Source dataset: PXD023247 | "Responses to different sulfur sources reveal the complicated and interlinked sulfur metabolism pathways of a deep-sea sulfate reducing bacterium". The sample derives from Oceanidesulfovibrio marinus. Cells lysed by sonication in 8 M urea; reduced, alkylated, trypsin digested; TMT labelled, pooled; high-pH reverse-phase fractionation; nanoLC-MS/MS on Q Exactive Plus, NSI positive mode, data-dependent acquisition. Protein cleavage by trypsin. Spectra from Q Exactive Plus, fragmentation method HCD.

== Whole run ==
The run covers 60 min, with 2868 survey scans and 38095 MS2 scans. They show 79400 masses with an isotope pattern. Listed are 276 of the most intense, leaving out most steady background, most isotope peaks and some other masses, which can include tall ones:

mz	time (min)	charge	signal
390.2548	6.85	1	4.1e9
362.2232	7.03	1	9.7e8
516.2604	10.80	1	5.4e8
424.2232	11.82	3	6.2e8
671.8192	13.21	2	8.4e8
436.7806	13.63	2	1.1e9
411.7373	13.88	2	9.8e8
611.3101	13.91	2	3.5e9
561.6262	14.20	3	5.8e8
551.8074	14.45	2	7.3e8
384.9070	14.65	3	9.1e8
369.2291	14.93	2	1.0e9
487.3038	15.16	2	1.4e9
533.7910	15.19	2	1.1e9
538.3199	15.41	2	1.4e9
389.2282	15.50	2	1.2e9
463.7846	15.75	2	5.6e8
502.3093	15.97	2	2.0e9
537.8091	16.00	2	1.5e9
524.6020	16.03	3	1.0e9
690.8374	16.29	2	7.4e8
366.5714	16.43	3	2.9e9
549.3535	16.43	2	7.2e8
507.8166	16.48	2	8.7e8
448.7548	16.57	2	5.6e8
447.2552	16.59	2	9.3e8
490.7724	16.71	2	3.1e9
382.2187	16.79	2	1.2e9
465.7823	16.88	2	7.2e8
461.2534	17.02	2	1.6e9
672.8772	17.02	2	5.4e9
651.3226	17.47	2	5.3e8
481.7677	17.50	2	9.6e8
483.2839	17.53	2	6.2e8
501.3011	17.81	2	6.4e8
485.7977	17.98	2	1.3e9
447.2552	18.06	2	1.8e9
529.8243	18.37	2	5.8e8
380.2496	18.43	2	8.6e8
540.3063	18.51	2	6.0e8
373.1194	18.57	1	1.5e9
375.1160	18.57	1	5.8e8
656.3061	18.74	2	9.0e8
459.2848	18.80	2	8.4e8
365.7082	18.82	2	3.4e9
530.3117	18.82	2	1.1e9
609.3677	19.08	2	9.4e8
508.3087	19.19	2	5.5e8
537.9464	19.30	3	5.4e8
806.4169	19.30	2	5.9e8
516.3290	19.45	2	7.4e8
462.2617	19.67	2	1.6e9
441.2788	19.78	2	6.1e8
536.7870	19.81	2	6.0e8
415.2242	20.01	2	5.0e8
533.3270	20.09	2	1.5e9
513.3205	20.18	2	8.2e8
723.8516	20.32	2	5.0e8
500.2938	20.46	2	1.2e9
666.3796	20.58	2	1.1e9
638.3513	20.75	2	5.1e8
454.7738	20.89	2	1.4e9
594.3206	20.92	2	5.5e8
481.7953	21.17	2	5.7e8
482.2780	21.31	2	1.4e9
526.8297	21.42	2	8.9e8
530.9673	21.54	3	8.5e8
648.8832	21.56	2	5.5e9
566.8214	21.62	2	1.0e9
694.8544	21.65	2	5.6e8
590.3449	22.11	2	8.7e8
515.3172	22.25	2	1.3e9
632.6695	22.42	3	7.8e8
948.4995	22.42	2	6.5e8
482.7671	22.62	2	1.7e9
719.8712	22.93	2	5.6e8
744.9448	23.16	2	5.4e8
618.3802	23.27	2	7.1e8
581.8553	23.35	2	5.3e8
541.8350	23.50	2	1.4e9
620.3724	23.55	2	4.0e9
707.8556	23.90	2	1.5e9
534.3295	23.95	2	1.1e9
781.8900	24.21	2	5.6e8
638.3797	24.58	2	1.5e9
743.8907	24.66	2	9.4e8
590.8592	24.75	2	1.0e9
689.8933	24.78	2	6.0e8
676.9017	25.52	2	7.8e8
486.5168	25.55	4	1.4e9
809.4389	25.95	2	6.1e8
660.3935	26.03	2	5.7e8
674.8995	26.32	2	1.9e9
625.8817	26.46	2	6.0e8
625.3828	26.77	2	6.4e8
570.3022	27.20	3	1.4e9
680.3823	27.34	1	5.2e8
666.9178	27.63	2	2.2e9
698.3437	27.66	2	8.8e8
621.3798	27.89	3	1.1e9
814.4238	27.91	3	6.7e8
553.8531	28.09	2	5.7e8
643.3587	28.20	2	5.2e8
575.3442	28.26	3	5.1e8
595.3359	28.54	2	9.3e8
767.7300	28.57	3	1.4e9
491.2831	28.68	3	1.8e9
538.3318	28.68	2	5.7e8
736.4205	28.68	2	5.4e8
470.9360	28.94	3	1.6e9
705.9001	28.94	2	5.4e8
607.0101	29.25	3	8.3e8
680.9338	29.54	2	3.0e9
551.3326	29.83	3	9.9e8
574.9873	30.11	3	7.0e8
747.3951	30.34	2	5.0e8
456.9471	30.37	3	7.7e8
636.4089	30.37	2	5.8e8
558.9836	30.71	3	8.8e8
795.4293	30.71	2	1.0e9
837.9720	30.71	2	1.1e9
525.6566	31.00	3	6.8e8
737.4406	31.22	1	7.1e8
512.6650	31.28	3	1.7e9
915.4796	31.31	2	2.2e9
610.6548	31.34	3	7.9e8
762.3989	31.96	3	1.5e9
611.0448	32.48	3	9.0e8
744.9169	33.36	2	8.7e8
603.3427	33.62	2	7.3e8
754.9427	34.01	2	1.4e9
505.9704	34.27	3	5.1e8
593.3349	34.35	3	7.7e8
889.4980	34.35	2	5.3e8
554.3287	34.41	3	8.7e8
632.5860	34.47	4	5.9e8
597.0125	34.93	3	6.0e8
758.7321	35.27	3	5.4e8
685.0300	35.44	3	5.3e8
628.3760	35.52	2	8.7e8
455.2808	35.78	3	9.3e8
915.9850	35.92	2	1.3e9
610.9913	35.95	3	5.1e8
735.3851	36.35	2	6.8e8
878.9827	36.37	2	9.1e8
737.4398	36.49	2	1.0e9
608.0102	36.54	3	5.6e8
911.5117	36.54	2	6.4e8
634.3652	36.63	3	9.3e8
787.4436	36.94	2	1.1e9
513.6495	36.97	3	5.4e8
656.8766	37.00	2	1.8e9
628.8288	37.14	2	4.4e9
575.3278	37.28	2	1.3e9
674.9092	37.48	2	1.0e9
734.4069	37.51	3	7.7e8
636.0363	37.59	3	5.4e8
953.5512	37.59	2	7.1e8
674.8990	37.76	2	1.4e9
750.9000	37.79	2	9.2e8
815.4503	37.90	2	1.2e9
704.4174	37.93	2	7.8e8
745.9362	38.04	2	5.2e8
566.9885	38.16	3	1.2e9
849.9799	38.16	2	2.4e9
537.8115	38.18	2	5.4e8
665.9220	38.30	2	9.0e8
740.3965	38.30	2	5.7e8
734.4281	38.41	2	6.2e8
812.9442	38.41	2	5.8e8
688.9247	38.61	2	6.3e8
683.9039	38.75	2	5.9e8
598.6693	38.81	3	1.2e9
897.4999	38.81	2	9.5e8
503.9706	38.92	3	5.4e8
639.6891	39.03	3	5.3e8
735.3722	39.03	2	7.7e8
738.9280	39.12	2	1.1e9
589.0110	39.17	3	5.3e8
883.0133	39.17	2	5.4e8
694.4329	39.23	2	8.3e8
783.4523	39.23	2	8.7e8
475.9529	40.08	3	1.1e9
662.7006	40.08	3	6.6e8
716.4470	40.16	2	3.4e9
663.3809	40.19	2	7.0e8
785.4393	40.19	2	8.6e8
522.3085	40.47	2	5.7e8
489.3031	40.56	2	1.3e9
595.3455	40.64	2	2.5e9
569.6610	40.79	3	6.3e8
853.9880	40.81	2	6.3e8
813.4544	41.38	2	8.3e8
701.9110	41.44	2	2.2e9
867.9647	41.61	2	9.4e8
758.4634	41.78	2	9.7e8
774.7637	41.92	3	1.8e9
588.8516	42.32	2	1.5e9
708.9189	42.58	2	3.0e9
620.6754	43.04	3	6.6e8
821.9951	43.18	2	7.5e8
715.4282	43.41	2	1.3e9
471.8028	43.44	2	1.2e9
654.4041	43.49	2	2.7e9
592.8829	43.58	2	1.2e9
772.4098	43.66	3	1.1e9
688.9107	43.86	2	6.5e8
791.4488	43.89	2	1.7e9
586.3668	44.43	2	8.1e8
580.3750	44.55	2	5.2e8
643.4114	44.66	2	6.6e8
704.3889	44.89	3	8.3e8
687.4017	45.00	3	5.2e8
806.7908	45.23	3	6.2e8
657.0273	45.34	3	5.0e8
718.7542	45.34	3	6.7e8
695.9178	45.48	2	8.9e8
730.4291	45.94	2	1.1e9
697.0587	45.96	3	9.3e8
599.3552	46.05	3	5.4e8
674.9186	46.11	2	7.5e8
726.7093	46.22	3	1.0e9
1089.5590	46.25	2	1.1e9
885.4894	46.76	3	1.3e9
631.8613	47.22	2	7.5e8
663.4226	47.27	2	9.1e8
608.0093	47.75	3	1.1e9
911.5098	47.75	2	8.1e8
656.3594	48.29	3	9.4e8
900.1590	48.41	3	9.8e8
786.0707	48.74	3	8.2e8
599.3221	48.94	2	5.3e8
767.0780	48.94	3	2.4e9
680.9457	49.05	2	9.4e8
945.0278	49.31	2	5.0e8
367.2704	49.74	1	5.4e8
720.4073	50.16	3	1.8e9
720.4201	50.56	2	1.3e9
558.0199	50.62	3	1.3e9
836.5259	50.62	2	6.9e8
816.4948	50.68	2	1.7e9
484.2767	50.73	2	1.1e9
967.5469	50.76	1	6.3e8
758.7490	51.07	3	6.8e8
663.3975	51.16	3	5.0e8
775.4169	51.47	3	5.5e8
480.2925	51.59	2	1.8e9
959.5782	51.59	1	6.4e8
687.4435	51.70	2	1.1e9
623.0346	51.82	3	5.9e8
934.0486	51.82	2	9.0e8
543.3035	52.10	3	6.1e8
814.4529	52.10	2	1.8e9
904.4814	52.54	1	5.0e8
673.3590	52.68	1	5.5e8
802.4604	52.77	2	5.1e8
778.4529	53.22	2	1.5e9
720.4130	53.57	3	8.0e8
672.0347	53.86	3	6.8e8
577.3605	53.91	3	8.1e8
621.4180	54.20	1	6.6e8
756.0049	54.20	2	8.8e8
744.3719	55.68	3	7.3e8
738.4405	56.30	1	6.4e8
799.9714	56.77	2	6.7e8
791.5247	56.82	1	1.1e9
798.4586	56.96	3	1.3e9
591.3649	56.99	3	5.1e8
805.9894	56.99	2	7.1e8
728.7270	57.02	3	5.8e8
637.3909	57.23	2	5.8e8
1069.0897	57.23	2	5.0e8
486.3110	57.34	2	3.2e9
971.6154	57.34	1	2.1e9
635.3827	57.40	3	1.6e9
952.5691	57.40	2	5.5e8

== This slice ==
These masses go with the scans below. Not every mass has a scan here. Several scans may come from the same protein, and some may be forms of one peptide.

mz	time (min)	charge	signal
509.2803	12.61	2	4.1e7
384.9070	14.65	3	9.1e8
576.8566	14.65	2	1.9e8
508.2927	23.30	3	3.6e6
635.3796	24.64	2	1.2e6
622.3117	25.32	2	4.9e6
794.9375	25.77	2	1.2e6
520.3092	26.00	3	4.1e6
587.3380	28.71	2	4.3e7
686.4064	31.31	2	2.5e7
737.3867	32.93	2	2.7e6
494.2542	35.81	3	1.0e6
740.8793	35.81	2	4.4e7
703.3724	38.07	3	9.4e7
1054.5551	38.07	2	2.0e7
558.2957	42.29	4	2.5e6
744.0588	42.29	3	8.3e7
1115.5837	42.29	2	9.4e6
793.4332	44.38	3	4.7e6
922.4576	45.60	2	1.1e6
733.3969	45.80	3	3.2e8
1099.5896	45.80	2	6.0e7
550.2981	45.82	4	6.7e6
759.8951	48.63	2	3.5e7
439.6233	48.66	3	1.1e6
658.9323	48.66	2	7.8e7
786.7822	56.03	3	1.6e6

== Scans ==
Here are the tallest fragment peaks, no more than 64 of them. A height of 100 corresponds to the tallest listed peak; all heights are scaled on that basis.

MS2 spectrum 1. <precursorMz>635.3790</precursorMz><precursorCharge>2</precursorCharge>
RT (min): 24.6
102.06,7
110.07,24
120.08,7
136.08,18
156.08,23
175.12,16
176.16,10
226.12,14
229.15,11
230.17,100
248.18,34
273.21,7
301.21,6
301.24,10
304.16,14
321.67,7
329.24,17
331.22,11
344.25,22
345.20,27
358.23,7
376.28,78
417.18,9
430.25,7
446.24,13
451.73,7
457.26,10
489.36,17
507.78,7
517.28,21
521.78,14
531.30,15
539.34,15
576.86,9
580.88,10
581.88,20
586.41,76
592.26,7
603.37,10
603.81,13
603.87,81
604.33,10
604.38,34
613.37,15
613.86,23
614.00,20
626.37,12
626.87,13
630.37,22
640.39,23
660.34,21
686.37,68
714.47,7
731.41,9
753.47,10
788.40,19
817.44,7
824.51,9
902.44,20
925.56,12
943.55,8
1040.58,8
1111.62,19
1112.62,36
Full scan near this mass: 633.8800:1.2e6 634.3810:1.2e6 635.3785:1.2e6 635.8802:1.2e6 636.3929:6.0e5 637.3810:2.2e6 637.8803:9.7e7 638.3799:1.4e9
Assigned peaks: 136.08: imm. Y, 230.17: cleaved tag, 345.20: b1, 376.28: y1, 446.24: b2, 517.28: b3, 539.34: y2, 626.37: parent-18^2+, 626.87: parent-17^2+, 630.37: b4, 640.39: y3, 731.41: b5, 753.47: y4, 824.51: y5, 925.56: y6
Best match: [TMT6plex]-DTAITYK[TMT6plex] (near certain, 99%)

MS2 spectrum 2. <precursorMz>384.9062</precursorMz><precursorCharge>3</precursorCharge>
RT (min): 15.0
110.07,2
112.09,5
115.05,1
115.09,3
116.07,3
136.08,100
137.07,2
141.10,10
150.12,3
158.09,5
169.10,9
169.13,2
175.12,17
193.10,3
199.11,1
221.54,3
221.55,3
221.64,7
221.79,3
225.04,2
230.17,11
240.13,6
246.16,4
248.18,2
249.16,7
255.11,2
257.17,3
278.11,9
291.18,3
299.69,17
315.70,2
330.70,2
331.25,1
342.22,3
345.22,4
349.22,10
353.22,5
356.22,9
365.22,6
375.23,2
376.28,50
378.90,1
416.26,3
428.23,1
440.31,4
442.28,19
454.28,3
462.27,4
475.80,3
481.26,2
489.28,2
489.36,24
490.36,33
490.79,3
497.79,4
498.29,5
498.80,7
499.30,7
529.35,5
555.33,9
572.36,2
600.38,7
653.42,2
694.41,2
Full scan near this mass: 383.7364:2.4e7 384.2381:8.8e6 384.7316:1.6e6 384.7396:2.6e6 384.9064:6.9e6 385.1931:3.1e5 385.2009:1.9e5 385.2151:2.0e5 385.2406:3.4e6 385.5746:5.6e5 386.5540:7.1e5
Assigned peaks: 112.09: imm. R-17, 158.09: y1-17, 175.12: y1, 221.64: y4^2+, 230.17: cleaved tag, 246.16: y2, 291.18: y5-17^2+, 299.69: y5^2+, 345.22: y3, 356.22: b4^2+, 378.90: parent-18^3+, 440.31: b2, 442.28: y4, 454.28: b6^2+, 555.33: b3, 694.41: b4-17
Best match: [TMT6plex]-PLDRPVAR (near certain, 99%)

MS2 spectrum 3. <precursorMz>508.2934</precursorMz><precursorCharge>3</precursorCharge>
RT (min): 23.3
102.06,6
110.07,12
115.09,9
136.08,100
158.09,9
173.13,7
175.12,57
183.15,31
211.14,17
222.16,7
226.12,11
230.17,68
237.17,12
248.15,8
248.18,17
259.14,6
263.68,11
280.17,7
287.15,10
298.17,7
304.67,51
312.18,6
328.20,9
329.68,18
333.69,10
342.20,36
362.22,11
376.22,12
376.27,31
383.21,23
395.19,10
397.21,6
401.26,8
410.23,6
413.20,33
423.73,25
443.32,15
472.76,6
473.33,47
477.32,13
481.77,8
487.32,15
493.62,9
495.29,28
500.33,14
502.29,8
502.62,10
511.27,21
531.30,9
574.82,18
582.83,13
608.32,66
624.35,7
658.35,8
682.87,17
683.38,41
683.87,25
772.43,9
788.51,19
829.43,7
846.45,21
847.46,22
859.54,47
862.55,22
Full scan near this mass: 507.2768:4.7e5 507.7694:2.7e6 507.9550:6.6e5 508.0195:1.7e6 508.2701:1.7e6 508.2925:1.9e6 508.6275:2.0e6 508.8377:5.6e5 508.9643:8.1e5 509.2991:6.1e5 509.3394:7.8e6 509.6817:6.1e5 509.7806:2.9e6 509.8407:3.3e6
Assigned peaks: 110.07: imm. H, 136.08: imm. Y, 230.17: cleaved tag, 237.17: y2^2+, 248.15: b2^2+, 329.68: b3^2+, 376.27: y1, 473.33: y2, 495.29: b2, 658.35: b3
Best match: [TMT6plex]-QHYYLDPK[TMT6plex] with an M+1 precursor (likely, 70%)

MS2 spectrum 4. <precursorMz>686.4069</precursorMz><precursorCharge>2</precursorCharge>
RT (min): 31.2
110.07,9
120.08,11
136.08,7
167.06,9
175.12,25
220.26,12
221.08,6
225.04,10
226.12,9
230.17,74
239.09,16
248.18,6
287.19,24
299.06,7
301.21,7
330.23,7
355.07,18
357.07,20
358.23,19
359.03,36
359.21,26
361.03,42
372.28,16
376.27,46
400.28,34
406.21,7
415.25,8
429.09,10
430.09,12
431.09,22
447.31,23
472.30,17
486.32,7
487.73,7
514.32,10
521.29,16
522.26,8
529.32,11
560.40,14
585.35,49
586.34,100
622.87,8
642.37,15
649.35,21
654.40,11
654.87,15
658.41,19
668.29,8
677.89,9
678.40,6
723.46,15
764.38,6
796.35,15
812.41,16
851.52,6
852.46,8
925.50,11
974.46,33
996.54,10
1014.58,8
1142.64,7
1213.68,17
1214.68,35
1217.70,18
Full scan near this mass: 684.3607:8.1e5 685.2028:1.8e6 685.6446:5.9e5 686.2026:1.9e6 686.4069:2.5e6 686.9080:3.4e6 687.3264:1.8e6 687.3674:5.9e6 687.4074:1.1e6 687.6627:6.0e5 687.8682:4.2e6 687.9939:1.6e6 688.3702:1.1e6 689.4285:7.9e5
Assigned peaks: 136.08: imm. Y, 230.17: cleaved tag, 287.19: b1, 330.23: a2, 358.23: b2, 376.27: y1, 447.31: y2, 521.29: b3, 560.40: y3, 649.35: b4, 677.89: parent-17^2+, 723.46: y4, 812.41: b5, 851.52: y5, 925.50: b6, 996.54: b7, 1014.58: y6
Best match: [TMT6plex]-GAYQYLAK[TMT6plex] (near certain, 99%)

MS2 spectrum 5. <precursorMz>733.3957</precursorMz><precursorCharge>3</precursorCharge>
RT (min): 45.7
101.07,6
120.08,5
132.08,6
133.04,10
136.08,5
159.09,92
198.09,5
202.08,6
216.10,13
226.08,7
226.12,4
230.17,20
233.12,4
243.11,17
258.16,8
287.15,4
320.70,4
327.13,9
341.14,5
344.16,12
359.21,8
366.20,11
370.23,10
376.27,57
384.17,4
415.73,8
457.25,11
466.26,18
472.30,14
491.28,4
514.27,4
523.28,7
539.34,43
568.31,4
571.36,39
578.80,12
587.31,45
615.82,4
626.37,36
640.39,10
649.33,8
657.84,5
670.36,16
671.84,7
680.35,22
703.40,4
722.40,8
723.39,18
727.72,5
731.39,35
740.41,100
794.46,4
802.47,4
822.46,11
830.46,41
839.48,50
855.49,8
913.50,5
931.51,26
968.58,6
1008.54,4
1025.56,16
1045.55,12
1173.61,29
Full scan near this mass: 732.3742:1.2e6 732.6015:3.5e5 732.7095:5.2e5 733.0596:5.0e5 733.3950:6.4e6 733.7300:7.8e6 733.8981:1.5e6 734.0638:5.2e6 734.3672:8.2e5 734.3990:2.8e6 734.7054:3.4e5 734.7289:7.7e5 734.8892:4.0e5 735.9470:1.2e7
Assigned peaks: 101.07: imm. Q, 133.04: imm. C(cam), 136.08: imm. Y, 159.09: imm. W, 198.09: TN-18 internal, 202.08: NS internal, 216.10: TN internal, 230.17: cleaved tag, 243.11: NQ internal, 344.16: TNQ internal, 359.21: b1, 376.27: y1, 472.30: b2, 539.34: y2, 568.31: y7-18^2+, 571.36: b3, 626.37: y3, 703.40: a4, 722.40: y4-18, 723.39: y4-17, 727.72: parent-17^3+, 731.39: b4, 740.41: y4, 802.47: a5, 822.46: y5-17, 830.46: b5, 839.48: y5, 913.50: b6-18, 931.51: b6, 1008.54: y6-17, 1025.56: y6, 1045.55: b7, 1173.61: b8
Best match: [TMT6plex]-EIVC[Carbamidomethyl]VTNQWVNSYK[TMT6plex] (near certain, 99%)

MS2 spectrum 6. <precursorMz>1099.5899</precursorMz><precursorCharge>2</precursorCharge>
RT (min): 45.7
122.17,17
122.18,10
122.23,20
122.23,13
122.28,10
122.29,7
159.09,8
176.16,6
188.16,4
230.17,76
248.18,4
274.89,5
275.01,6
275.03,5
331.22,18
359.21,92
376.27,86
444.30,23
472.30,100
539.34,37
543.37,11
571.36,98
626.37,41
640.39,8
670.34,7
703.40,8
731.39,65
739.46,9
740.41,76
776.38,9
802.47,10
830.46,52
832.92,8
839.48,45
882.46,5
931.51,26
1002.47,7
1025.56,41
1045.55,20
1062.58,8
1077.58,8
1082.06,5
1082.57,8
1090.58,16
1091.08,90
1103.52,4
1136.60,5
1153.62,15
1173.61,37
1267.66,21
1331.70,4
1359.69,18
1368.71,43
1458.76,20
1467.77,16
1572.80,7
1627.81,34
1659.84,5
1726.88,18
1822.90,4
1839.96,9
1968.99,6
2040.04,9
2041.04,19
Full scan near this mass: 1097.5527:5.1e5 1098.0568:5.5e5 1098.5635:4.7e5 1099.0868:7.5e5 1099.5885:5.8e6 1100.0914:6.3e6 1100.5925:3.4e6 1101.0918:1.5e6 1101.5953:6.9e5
Same neutral mass as scan 5, at another charge and at about the same time. Recurring here: that scan's b7, b8, y1, y2, y3, y4, y5 and y6.
Assigned peaks: 159.09: imm. W, 230.17: cleaved tag, 331.22: a1, 359.21: b1, 376.27: y1, 444.30: a2, 472.30: b2, 539.34: y2, 543.37: a3, 571.36: b3, 626.37: y3, 703.40: a4, 731.39: b4, 740.41: y4, 802.47: a5, 830.46: b5, 839.48: y5, 931.51: b6, 1025.56: y6, 1045.55: b7, 1090.58: parent-18^2+, 1091.08: parent-17^2+, 1136.60: y7-17, 1153.62: y7, 1173.61: b8, 1267.66: y8, 1331.70: a9, 1359.69: b9, 1368.71: y9, 1458.76: b10, 1467.77: y10, 1572.80: b11, 1627.81: y11, 1659.84: b12, 1726.88: y12, 1822.90: b13, 1839.96: y13
Best match: [TMT6plex]-EIVC[Carbamidomethyl]VTNQWVNSYK[TMT6plex] (near certain, 99%)

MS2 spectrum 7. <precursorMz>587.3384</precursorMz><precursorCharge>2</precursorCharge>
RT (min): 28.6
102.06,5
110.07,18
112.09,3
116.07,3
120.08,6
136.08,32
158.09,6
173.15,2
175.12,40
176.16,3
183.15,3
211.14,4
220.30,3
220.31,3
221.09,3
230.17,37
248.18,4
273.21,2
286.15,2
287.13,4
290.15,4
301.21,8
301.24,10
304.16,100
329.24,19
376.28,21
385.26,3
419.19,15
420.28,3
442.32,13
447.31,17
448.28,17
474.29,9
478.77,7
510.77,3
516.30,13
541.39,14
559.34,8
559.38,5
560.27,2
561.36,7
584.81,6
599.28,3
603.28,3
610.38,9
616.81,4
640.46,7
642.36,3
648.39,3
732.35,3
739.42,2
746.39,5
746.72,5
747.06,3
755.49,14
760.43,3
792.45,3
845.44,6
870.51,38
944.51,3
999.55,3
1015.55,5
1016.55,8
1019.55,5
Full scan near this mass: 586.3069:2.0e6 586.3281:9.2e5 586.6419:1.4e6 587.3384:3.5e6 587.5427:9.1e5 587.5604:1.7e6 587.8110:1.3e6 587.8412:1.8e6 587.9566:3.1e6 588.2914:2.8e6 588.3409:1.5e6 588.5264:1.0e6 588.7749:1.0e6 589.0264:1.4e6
Assigned peaks: 102.06: imm. E, 112.09: imm. R-17, 158.09: y1-17, 175.12: y1, 230.17: cleaved tag, 286.15: y2-18, 287.13: y2-17, 301.24: a1, 304.16: y2, 329.24: b1, 419.19: y3, 442.32: b2, 541.39: b3, 640.46: b4, 732.35: y6, 755.49: b5, 845.44: y7, 870.51: b6, 999.55: b7
Best match: [TMT6plex]-VLVVDDER (near certain, 99%)

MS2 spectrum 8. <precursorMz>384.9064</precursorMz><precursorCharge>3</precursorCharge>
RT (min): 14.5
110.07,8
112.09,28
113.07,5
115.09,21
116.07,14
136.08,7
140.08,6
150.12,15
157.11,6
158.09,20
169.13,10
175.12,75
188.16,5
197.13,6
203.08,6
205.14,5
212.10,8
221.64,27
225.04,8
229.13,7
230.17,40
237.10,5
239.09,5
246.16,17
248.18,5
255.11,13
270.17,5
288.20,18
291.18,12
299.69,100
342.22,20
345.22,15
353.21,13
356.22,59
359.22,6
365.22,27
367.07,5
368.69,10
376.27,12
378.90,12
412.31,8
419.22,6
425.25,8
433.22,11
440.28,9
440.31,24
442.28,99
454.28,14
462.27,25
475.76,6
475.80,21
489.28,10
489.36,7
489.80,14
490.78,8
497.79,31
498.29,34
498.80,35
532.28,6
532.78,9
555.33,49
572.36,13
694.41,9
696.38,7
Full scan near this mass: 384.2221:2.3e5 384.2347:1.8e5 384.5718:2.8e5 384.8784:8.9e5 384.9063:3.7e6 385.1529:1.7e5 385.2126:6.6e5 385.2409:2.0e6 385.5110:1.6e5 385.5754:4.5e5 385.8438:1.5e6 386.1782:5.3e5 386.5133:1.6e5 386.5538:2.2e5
Same precursor as scan 2. Shared peaks include that scan's b4^2+, b6^2+, y1, y2, y3, y4, y4^2+ and y5^2+.
Assigned peaks: 112.09: imm. R-17, 157.11: y1-18, 158.09: y1-17, 169.13: PV-28 internal, 175.12: y1, 197.13: PV internal, 221.64: y4^2+, 229.13: y2-17, 230.17: cleaved tag, 246.16: y2, 291.18: y5-17^2+, 299.69: y5^2+, 345.22: y3, 356.22: b4^2+, 378.90: parent-18^3+, 412.31: a2, 425.25: y4-17, 440.31: b2, 442.28: y4, 454.28: b6^2+, 489.80: b7^2+, 555.33: b3, 694.41: b4-17, 696.38: y6-17
Best match: [TMT6plex]-PLDRPVAR (near certain, 99%)

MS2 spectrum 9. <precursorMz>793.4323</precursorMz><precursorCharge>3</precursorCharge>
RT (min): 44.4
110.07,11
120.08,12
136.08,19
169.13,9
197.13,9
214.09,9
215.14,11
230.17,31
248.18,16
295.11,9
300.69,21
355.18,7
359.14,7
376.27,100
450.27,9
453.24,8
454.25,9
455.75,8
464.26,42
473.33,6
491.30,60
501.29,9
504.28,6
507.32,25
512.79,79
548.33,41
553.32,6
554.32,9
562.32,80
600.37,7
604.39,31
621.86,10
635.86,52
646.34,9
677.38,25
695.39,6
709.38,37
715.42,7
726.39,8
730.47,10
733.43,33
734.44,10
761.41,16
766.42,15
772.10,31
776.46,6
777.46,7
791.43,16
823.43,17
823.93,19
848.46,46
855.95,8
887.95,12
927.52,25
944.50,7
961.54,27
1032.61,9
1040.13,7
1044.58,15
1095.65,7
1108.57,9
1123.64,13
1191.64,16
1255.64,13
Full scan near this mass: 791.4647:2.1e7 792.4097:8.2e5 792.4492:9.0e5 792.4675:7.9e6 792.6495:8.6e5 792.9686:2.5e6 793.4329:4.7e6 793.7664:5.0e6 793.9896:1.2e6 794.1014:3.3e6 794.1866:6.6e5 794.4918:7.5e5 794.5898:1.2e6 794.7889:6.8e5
Assigned peaks: 120.08: imm. F, 169.13: PV-28 internal, 197.13: PV internal, 230.17: cleaved tag, 295.11: FM[Oxidation] internal, 300.69: b3^2+, 376.27: y1, 455.75: b6-17^2+, 464.26: b6^2+, 491.30: y2, 504.28: b7-17^2+, 512.79: b7^2+, 553.32: b8-18^2+, 562.32: b8^2+, 600.37: b3, 604.39: y3, 635.86: b9^2+, 709.38: b10^2+, 715.42: y4-18, 726.39: y10^2+, 733.43: y4, 772.10: parent-64^3+, 823.43: b12^2+, 823.93: b12^2+ 13C, 848.46: y5, 887.95: b13^2+, 927.52: b6, 944.50: b14^2+, 961.54: y6, 1044.58: y7-64, 1095.65: a8, 1108.57: y7, 1123.64: b8, 1191.64: y8-64, 1255.64: y8
Best match: [TMT6plex]-RVDVNNPVFM[Oxidation]LDEIDK[TMT6plex] (near certain, 99%)

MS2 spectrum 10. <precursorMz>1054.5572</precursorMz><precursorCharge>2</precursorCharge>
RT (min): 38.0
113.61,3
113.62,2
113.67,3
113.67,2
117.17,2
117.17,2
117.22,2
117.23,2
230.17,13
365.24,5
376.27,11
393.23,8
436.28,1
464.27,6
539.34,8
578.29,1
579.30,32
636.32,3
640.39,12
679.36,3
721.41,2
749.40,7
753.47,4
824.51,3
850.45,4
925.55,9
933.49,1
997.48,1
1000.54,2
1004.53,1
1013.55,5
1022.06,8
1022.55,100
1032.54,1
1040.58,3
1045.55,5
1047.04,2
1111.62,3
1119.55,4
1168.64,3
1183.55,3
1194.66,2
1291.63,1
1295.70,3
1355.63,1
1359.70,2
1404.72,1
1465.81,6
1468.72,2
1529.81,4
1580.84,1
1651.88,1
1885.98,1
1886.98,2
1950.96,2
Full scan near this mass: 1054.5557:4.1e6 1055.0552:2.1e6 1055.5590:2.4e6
Relative to scan 1, this peptide measures about 838.36 Da heavier. Shared peaks include scan 1's y1, y2, y3, y4, y5 and y6. Shifted by that mass: scan 1's b1 to 1183.55 (b9 here), b3 to 1355.63 (b11 here), b4 to 1468.72 (b12 here).
Assigned peaks: 230.17: cleaved tag, 365.24: a1, 376.27: y1, 393.23: b1, 436.28: a2, 464.27: b2, 539.34: y2, 579.30: b3, 636.32: b4, 640.39: y3, 721.41: a5, 749.40: b5, 753.47: y4, 824.51: y5, 850.45: b6, 925.55: y6, 933.49: b7-64, 997.48: b7, 1004.53: b8-64, 1022.55: parent-64^2+, 1040.58: y7, 1045.55: parent-18^2+, 1111.62: y8, 1119.55: b9-64, 1183.55: b9, 1194.66: y9-64, 1291.63: b11-64, 1295.70: y10-64, 1355.63: b11, 1359.70: y10, 1404.72: b12-64, 1465.81: y12-64, 1468.72: b12, 1529.81: y12, 1580.84: y13-64, 1651.88: y14-64
Best match: [TMT6plex]-YADGLTM[Oxidation]ADTAITYK[TMT6plex] (near certain, 99%)

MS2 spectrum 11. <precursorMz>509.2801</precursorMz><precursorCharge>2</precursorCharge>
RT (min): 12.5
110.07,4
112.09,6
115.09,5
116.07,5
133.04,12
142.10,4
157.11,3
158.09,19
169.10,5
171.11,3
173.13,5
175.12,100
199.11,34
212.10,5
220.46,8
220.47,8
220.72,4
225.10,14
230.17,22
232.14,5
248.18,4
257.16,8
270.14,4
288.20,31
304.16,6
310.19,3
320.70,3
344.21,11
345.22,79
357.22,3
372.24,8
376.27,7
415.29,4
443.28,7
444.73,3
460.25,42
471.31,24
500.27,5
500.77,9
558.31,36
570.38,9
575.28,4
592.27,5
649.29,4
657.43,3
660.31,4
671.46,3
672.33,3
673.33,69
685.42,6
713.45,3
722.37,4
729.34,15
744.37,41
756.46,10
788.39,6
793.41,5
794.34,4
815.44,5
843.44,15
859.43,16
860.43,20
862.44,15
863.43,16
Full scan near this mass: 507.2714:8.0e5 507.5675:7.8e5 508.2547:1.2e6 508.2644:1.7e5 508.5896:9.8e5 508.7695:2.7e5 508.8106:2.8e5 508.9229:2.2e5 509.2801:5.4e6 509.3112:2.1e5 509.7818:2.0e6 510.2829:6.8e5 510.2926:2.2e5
Assigned peaks: 112.09: imm. R-17, 157.11: y1-18, 158.09: y1-17, 171.11: AV internal, 175.12: y1, 230.17: cleaved tag, 257.16: y2-17, 344.21: b1, 345.22: y3, 415.29: a2, 443.28: b2, 460.25: y4, 500.27: parent-18^2+, 500.77: parent-17^2+, 558.31: b3, 575.28: y5, 673.33: b4, 744.37: b5, 815.44: a6, 843.44: b6
Best match: [TMT6plex]-NVDDAVR (near certain, 99%)
Likely interfering peptide: [TMT6plex]-AAVVC[Carbamidomethyl]GSGGSSEGR (3+, m/z 508.25): 232.14: y2, 372.24: b2, 471.31: b3, 570.38: b4, 592.27: y6, 649.29: y7

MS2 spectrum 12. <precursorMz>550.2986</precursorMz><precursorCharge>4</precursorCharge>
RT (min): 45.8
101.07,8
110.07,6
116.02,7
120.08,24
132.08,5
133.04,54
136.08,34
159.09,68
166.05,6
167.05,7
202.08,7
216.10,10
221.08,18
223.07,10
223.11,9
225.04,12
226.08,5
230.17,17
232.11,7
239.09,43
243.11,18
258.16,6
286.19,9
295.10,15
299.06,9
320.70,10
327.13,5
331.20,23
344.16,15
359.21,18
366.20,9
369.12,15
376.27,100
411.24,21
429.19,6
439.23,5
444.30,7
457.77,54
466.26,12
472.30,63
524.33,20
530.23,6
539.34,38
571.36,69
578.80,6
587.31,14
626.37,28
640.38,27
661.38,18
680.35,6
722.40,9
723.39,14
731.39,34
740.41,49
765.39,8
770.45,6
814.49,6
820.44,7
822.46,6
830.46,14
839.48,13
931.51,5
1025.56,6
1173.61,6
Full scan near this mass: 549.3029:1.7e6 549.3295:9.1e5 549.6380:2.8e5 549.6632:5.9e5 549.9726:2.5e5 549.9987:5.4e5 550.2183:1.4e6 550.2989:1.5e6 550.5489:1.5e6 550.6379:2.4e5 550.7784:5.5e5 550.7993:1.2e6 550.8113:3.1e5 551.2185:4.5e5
The same neutral mass as scan 5, at another charge and at about the same time. Recurring here: that scan's b6, b8, y1, y2, y3, y4, y5 and y6.
Assigned peaks: 101.07: imm. Q, 133.04: imm. C(cam), 136.08: imm. Y, 159.09: imm. W, 202.08: NS internal, 216.10: TN internal, 230.17: cleaved tag, 243.11: NQ internal, 344.16: TNQ internal, 359.21: b1, 376.27: y1, 411.24: y5-18^2+, 429.19: NQW internal, 444.30: a2, 472.30: b2, 530.23: TNQW internal, 539.34: y2, 571.36: b3, 626.37: y3, 722.40: y4-18, 723.39: y4-17, 731.39: b4, 740.41: y4, 822.46: y5-17, 830.46: b5, 839.48: y5, 931.51: b6, 1025.56: y6, 1173.61: b8
Best match: [TMT6plex]-EIVC[Carbamidomethyl]VTNQWVNSYK[TMT6plex] (near certain, 99%)

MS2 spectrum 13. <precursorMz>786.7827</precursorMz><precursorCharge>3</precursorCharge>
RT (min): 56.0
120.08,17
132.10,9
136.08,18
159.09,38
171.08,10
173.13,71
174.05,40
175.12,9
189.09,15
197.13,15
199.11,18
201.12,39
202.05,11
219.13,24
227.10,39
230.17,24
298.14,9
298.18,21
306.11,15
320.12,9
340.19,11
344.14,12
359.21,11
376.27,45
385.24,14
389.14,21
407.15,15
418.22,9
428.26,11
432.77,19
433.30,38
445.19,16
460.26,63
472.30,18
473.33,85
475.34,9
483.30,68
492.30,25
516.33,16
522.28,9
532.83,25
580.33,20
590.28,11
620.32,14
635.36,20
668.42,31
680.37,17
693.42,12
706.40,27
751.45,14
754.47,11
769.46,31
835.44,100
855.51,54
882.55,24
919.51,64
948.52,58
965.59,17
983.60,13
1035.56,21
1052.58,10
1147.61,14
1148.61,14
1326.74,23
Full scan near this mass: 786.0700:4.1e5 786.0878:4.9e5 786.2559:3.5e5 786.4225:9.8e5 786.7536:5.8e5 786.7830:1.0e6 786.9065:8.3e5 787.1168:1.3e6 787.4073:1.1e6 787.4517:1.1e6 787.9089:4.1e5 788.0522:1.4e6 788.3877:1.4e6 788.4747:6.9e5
Assigned peaks: 230.17: cleaved tag, 298.18: PVT internal, 340.19: LPE internal, 344.14: VED internal, 359.21: b1, 376.27: y1, 428.26: y6-64^2+, 433.30: y2, 445.19: TVED internal, 460.26: y6^2+, 472.30: b2, 516.33: y3-64, 580.33: y3, 668.42: b4, 693.42: y4, 751.45: b5-18, 769.46: b5, 855.51: y6-64, 882.55: b6, 919.51: y6, 965.59: b7-18, 983.60: b7, 1147.61: y8, 1148.61: y8 13C, 1326.74: b10
Best match: [TMT6plex]-ELPVTITVEDLPELM[Oxidation]GK[TMT6plex] (near certain, 99%)

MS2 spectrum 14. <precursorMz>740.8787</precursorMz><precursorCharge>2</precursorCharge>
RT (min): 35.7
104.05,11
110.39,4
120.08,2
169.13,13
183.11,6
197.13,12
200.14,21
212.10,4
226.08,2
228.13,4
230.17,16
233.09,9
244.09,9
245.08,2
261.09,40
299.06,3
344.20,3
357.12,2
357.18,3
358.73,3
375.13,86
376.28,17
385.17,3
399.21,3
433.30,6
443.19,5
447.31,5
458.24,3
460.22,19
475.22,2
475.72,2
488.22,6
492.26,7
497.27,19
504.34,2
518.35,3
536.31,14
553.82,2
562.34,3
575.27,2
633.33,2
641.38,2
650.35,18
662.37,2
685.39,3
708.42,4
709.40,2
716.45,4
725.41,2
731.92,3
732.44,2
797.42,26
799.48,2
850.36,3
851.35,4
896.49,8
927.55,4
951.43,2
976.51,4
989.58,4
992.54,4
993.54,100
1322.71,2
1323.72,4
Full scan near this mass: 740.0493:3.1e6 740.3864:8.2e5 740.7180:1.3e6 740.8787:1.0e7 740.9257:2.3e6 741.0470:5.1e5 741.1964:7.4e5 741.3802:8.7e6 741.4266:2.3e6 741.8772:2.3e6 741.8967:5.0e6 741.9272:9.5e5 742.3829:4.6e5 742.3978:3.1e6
Assigned peaks: 104.05: imm. M, 120.08: imm. F, 169.13: PV-28 internal, 197.13: PV internal, 200.14: NI-28 internal, 226.08: EN-18 internal, 228.13: NI internal, 230.17: cleaved tag, 233.09: a2, 244.09: EN internal, 261.09: b2, 344.20: PVF internal, 357.12: b3-18, 357.18: ENI internal, 375.13: b3, 376.28: y1, 458.24: PVFN internal, 460.22: a4, 488.22: b4, 497.27: y6^2+, 536.31: y2, 553.82: y7^2+, 633.33: y3-17, 650.35: y3, 797.42: y4, 896.49: y5, 976.51: y6-17, 993.54: y6
Best match: MENIPVFNC[Carbamidomethyl]K[TMT6plex] (near certain, 99%)

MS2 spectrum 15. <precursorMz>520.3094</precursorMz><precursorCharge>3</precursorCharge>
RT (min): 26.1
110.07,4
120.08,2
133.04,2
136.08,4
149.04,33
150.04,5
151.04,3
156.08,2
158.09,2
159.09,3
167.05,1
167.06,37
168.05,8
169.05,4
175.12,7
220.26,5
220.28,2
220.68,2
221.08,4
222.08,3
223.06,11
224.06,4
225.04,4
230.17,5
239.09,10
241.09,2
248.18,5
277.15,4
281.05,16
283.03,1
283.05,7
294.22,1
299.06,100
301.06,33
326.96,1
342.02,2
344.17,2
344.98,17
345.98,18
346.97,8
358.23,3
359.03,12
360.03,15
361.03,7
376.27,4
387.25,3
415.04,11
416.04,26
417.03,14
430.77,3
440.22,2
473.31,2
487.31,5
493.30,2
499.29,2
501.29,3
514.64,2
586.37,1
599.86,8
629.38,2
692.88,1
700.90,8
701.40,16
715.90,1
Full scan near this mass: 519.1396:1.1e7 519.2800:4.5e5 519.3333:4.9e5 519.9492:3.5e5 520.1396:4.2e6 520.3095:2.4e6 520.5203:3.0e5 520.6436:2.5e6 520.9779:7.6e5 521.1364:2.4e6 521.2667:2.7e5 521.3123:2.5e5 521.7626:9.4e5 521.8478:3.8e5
Assigned peaks: 158.09: y1-17, 159.09: imm. W, 175.12: y1, 230.17: cleaved tag, 294.22: b1^2+, 344.17: y2-17, 387.25: b3^2+, 430.77: b4^2+, 487.31: b5^2+, 514.64: parent-17^3+, 599.86: b7^2+
Best match: [TMT6plex]-K[TMT6plex]GESLPQWR (very likely, 90%)

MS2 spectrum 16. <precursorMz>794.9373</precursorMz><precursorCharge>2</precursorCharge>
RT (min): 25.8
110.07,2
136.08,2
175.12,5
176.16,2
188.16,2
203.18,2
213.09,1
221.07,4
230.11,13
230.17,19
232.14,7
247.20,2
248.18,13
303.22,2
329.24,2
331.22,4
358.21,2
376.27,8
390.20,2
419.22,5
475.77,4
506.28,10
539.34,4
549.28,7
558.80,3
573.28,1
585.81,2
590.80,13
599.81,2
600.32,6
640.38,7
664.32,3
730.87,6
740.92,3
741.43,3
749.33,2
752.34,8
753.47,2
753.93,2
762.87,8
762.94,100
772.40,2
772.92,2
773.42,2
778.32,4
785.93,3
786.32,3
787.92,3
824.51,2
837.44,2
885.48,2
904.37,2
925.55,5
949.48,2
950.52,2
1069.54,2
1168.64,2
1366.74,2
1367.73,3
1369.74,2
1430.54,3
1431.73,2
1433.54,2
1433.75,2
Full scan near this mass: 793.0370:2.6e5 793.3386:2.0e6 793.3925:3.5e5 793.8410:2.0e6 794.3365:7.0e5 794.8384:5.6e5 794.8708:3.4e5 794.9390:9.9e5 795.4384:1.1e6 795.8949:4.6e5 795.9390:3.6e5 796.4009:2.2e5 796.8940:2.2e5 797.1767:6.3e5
Compared with scan 10, the neutral mass is about 519.24 Da lighter. The peaks in common include that scan's y1, y2, y3, y4, y5 and y6. Shifted by that mass: that scan's b6 to 331.22 (b1 here), b9 to 664.32 (b4 here), b12 to 949.48 (b7 here).
Assigned peaks: 136.08: imm. Y, 230.17: cleaved tag, 303.22: a1, 331.22: b1, 376.27: y1, 539.34: y2, 549.28: b3, 600.32: b4-64, 640.38: y3, 664.32: b4, 753.47: y4, 762.94: parent-64^2+, 772.40: b6-64, 785.93: parent-18^2+, 824.51: y5, 885.48: b7-64, 925.55: y6, 949.48: b7
Best match: [TMT6plex]-TM[Oxidation]ADTAITYK[TMT6plex] (very likely, 90%)

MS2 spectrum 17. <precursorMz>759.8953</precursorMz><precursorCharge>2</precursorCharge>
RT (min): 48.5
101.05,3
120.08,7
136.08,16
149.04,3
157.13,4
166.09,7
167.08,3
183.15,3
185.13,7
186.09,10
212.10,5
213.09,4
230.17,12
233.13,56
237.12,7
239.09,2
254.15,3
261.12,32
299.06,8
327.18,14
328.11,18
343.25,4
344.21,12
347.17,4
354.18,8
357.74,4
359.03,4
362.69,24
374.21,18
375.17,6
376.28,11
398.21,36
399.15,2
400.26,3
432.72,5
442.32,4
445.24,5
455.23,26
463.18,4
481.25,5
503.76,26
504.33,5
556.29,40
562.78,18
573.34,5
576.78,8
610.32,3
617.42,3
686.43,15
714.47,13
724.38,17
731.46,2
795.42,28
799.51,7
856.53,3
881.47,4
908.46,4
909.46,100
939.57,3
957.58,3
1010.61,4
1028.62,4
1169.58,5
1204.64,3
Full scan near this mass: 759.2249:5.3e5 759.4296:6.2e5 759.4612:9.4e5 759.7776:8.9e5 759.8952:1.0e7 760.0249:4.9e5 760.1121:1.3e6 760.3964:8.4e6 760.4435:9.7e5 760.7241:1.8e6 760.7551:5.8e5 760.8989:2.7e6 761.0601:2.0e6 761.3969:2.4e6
Assigned peaks: 120.08: imm. F, 136.08: imm. Y, 166.09: y1, 230.17: cleaved tag, 237.12: y2, 344.21: b1, 354.18: PAAN internal, 374.21: PYL internal, 375.17: NPY internal, 445.24: PYLA internal, 556.29: b3, 610.32: y5, 724.38: b5, 795.42: b6, 881.47: a7, 909.46: b7, 1169.58: b9
Best match: [TMT6plex]-NPDPAANPYLAF (near certain, 99%)

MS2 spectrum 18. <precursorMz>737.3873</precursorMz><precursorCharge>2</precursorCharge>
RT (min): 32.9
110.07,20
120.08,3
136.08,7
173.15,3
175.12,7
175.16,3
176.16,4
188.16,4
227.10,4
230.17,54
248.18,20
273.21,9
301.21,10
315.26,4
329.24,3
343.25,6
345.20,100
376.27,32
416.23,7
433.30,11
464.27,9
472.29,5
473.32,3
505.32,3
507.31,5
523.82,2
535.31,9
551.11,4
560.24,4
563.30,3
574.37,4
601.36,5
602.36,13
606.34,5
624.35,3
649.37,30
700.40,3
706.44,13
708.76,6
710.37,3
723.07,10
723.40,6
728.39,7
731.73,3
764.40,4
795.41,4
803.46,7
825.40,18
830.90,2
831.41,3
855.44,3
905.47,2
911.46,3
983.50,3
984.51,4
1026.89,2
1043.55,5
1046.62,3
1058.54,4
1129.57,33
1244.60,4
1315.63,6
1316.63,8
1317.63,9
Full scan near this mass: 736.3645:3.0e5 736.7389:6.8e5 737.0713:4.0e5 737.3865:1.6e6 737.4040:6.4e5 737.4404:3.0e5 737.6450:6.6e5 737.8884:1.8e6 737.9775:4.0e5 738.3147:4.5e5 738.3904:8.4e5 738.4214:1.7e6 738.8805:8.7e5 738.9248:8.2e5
Assigned peaks: 120.08: imm. F, 230.17: cleaved tag, 345.20: b1, 376.27: y1, 416.23: b2, 505.32: y2, 535.31: a3, 563.30: b3, 649.37: y4, 710.37: b4, 764.40: y5, 825.40: b5, 911.46: y6, 1058.54: y7, 1129.57: y8
Best match: [TMT6plex]-N[Deamidated]AFFDGSEK[TMT6plex] (near certain, 99%)

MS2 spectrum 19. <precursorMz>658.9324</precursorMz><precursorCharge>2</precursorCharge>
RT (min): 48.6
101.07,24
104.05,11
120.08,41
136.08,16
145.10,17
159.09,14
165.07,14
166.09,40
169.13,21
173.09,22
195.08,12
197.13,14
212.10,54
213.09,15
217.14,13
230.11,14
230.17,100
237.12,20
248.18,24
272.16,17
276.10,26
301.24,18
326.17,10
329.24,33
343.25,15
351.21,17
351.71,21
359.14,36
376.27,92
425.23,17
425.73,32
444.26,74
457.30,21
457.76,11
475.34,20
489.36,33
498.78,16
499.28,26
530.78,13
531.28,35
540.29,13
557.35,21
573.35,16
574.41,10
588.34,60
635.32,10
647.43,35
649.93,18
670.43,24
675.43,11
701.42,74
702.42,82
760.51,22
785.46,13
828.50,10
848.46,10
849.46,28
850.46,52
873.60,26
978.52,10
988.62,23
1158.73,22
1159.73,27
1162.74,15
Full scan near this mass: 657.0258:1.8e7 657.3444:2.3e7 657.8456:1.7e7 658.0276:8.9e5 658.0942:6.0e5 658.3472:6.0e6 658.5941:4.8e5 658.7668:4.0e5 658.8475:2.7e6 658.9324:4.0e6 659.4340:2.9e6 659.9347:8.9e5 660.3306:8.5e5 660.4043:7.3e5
Assigned peaks: 230.17: cleaved tag, 272.16: LGT internal, 301.24: a1, 329.24: b1, 376.27: y1, 444.26: b2, 489.36: y2, 557.35: b3, 647.43: y4, 649.93: parent-18^2+, 670.43: b4, 760.51: y5, 828.50: b6, 873.60: y6, 988.62: y7
Best match: [TMT6plex]-VDILGTLK[TMT6plex] (near certain, 99%)

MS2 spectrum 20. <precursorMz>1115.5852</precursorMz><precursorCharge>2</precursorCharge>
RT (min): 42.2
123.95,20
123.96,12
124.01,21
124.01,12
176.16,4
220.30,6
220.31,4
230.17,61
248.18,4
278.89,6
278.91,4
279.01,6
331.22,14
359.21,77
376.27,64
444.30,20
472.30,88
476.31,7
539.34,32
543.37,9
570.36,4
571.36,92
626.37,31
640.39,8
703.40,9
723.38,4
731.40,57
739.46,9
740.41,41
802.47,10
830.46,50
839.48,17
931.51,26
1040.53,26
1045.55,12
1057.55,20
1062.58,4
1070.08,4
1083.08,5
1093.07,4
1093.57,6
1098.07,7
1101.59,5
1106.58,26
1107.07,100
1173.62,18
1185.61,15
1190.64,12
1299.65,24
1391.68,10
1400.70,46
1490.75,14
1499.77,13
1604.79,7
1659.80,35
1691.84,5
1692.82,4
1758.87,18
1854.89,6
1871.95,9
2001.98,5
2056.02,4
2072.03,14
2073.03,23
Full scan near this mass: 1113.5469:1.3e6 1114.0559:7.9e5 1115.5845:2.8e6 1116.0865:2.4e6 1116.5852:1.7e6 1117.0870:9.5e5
Relative to scan 12, this peptide measures about 31.99 Da heavier. The peaks in common include scan 12's b5, b6, b8, y1, y2, y3, y4 and y5. Shifted by that mass: that scan's y6 to 1057.55.
Assigned peaks: 230.17: cleaved tag, 331.22: a1, 359.21: b1, 376.27: y1, 444.30: a2, 472.30: b2, 539.34: y2, 543.37: a3, 571.36: b3, 626.37: y3, 703.40: a4, 723.38: y4-17, 731.40: b4, 740.41: y4, 802.47: a5, 830.46: b5, 839.48: y5, 931.51: b6, 1040.53: y6-17, 1045.55: b7, 1057.55: y6, 1106.58: parent-18^2+, 1107.07: parent-17^2+, 1173.62: b8, 1185.61: y7, 1299.65: y8, 1391.68: b9, 1400.70: y9, 1490.75: b10, 1499.77: y10, 1604.79: b11, 1659.80: y11, 1691.84: b12, 1758.87: y12, 1854.89: b13, 1871.95: y13
Best match: [TMT6plex]-EIVC[Carbamidomethyl]VTNQW[Dioxidation]VNSYK[TMT6plex] (very likely, 90%)

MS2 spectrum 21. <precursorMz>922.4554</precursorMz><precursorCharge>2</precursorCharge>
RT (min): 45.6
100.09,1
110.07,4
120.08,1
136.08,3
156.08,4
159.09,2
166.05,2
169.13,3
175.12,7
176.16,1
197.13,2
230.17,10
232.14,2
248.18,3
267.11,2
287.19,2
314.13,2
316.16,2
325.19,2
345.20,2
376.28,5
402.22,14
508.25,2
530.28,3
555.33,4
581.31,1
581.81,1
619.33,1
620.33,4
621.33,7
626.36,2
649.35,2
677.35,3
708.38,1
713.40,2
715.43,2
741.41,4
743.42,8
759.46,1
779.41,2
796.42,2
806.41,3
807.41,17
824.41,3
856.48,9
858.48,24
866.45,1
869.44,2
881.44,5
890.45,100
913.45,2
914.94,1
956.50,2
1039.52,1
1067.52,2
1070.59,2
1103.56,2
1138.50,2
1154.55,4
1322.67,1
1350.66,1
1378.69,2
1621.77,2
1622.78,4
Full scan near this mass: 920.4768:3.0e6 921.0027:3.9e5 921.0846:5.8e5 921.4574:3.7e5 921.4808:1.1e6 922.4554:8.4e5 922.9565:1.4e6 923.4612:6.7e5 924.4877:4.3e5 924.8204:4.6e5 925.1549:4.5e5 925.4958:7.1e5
Assigned peaks: 120.08: imm. F, 159.09: imm. W, 175.12: y1, 230.17: cleaved tag, 287.19: b1, 402.22: b2, 530.28: b3, 626.36: y6-64, 649.35: a4, 677.35: b4, 713.40: y7-64, 796.42: a5, 824.41: b5, 881.44: b6, 890.45: parent-64^2+, 913.45: parent-18^2+, 956.50: y9-64, 1039.52: a7, 1067.52: b7, 1103.56: y10-64, 1154.55: b8, 1322.67: a10, 1350.66: b10, 1378.69: y12-64
Best match: [TMT6plex]-GDQFFGWSPVATM[Oxidation]R (near certain, 99%)

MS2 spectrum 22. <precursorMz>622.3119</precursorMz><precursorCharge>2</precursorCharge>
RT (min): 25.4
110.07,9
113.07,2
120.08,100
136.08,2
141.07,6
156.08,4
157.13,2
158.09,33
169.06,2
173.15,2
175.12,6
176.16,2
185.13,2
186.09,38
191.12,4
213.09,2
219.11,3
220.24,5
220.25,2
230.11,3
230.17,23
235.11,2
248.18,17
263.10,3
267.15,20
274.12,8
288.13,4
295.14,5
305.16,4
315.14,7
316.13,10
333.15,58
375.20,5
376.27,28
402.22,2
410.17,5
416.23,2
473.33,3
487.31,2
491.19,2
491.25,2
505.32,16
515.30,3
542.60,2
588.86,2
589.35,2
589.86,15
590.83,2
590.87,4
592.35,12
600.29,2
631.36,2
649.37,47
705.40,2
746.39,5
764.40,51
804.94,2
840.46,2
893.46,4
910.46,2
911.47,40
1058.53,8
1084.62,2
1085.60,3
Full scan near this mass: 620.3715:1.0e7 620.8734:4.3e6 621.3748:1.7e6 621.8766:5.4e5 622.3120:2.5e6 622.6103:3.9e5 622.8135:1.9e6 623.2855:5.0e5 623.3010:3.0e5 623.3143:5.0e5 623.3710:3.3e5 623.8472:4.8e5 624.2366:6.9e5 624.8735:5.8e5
Relative to scan 18, the neutral mass is about 230.15 Da lighter. The peaks in common include scan 18's y1, y2, y4, y5, y6 and y7. Shifted by that mass: that scan's b2 to 186.09, b3 to 333.15.
Assigned peaks: 120.08: imm. F, 158.09: a2, 169.06: b2-17, 186.09: b2, 191.12: AF-28 internal, 219.11: AF internal, 230.17: cleaved tag, 235.11: FD-28 internal, 263.10: FD internal, 267.15: FF-28 internal, 295.14: FF internal, 305.16: a3, 315.14: b3-18, 316.13: b3-17, 333.15: b3, 376.27: y1, 410.17: FFD internal, 487.31: y2-18, 505.32: y2, 592.35: y3, 631.36: y4-18, 649.37: y4, 746.39: y5-18, 764.40: y5, 893.46: y6-18, 911.47: y6, 1058.53: y7
Best match: NAFFDGSEK[TMT6plex] (near certain, 99%)

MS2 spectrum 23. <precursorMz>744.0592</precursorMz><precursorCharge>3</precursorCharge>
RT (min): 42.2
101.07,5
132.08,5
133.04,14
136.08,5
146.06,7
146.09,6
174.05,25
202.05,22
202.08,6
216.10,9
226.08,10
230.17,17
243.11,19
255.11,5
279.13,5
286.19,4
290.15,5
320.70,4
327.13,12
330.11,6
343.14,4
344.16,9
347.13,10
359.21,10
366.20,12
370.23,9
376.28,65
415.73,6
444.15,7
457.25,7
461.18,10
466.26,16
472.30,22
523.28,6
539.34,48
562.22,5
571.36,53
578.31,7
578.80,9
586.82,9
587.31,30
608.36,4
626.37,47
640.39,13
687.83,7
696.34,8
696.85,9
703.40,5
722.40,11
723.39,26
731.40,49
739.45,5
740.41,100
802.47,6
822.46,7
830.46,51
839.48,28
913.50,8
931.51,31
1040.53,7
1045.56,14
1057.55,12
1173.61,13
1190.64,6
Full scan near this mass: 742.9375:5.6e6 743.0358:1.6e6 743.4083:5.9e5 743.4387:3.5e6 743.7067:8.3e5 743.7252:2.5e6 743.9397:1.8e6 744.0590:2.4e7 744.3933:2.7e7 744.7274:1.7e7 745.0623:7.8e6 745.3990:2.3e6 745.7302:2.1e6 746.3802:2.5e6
Same neutral mass as scan 20, in a different charge state and at about the same time. The peaks in common include that scan's b7, b8, y1, y2, y3, y4, y5 and y6.
Assigned peaks: 101.07: imm. Q, 133.04: imm. C(cam), 136.08: imm. Y, 202.08: NS internal, 216.10: TN internal, 230.17: cleaved tag, 243.11: NQ internal, 344.16: TNQ internal, 347.13: QW[Dioxidation] internal, 359.21: b1, 376.28: y1, 461.18: NQW[Dioxidation] internal, 472.30: b2, 539.34: y2, 562.22: TNQW[Dioxidation] internal, 571.36: b3, 608.36: y3-18, 626.37: y3, 703.40: a4, 722.40: y4-18, 723.39: y4-17, 731.40: b4, 740.41: y4, 802.47: a5, 822.46: y5-17, 830.46: b5, 839.48: y5, 913.50: b6-18, 931.51: b6, 1040.53: y6-17, 1045.56: b7, 1057.55: y6, 1173.61: b8
Best match: [TMT6plex]-EIVC[Carbamidomethyl]VTNQW[Dioxidation]VNSYK[TMT6plex] (very likely, 90%)

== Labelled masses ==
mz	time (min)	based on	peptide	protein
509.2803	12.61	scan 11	[TMT6plex]-NVDDAVR	endopeptidase La (A0ABX6NI45)
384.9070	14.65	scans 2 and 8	[TMT6plex]-PLDRPVAR	Glutamine synthetase (A0A6P1ZJN8)
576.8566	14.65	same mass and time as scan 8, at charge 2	[TMT6plex]-PLDRPVAR	Glutamine synthetase (A0A6P1ZJN8)
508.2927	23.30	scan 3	[TMT6plex]-QHYYLDPK[TMT6plex] with an M+1 precursor (uncertain)	Asparagine synthase (A0A6P1ZFN4), if the peptide is right
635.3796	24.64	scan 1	[TMT6plex]-DTAITYK[TMT6plex]	Glutamine synthetase (A0A6P1ZJN8)
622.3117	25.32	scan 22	NAFFDGSEK[TMT6plex]	Glutamine synthetase (A0A6P1ZJN8)
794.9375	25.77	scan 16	[TMT6plex]-TM[Oxidation]ADTAITYK[TMT6plex]	Glutamine synthetase (A0A6P1ZJN8)
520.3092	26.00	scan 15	[TMT6plex]-K[TMT6plex]GESLPQWR	Asparagine synthase (A0A6P1ZFN4)
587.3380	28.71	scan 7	[TMT6plex]-VLVVDDER	endopeptidase La (A0ABX6NI45)
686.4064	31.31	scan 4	[TMT6plex]-GAYQYLAK[TMT6plex]	endopeptidase La (A0ABX6NI45)
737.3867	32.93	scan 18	[TMT6plex]-N[Deamidated]AFFDGSEK[TMT6plex]	Glutamine synthetase (A0A6P1ZJN8)
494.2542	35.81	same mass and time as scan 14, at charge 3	MENIPVFNC[Carbamidomethyl]K[TMT6plex]	Glutamine synthetase (A0A6P1ZJN8)
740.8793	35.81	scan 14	MENIPVFNC[Carbamidomethyl]K[TMT6plex]	Glutamine synthetase (A0A6P1ZJN8)
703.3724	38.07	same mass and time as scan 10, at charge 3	[TMT6plex]-YADGLTM[Oxidation]ADTAITYK[TMT6plex]	Glutamine synthetase (A0A6P1ZJN8)
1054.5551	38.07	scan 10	[TMT6plex]-YADGLTM[Oxidation]ADTAITYK[TMT6plex]	Glutamine synthetase (A0A6P1ZJN8)
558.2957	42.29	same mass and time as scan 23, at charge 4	[TMT6plex]-EIVC[Carbamidomethyl]VTNQW[Dioxidation]VNSYK[TMT6plex]	Glutamine synthetase (A0A6P1ZJN8)
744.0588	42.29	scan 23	[TMT6plex]-EIVC[Carbamidomethyl]VTNQW[Dioxidation]VNSYK[TMT6plex]	Glutamine synthetase (A0A6P1ZJN8)
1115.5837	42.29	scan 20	[TMT6plex]-EIVC[Carbamidomethyl]VTNQW[Dioxidation]VNSYK[TMT6plex]	Glutamine synthetase (A0A6P1ZJN8)
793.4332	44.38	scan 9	[TMT6plex]-RVDVNNPVFM[Oxidation]LDEIDK[TMT6plex]	endopeptidase La (A0ABX6NI45)
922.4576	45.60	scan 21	[TMT6plex]-GDQFFGWSPVATM[Oxidation]R	Asparagine synthase (A0A6P1ZFN4)
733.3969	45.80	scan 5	[TMT6plex]-EIVC[Carbamidomethyl]VTNQWVNSYK[TMT6plex]	Glutamine synthetase (A0A6P1ZJN8)
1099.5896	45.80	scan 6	[TMT6plex]-EIVC[Carbamidomethyl]VTNQWVNSYK[TMT6plex]	Glutamine synthetase (A0A6P1ZJN8)
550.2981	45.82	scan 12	[TMT6plex]-EIVC[Carbamidomethyl]VTNQWVNSYK[TMT6plex]	Glutamine synthetase (A0A6P1ZJN8)
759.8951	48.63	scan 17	[TMT6plex]-NPDPAANPYLAF	Glutamine synthetase (A0A6P1ZJN8)
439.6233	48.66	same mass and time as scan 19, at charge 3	[TMT6plex]-VDILGTLK[TMT6plex]	Glutamine synthetase (A0A6P1ZJN8)
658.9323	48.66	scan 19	[TMT6plex]-VDILGTLK[TMT6plex]	Glutamine synthetase (A0A6P1ZJN8)
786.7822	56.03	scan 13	[TMT6plex]-ELPVTITVEDLPELM[Oxidation]GK[TMT6plex]	endopeptidase La (A0ABX6NI45)

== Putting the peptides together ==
- Scans 1, 2, 5, 6, 8, 10, 12, 14, 16, 17, 18, 19, 20, 22 and 23: 9 peptides of Glutamine synthetase (DQK91_03950, A0A6P1ZJN8). These scans cover residues 1-10, 32-39, 90-97, 202-216, 257-265, 285-298 and 340-351 of its 448 residues.
- Scans 4, 7, 9, 11 and 13: 5 peptides of endopeptidase La (E8L03_15900, A0ABX6NI45). These scans cover residues 121-128, 210-217, 306-321, 460-476 and 657-663 of its 672 residues.
- Scans 15 and 21: 2 peptides of Asparagine synthase (DQK91_10325, A0A6P1ZFN4). These scans cover residues 320-333 and 371-379 of its 562 residues. Scan 3 may belong here too.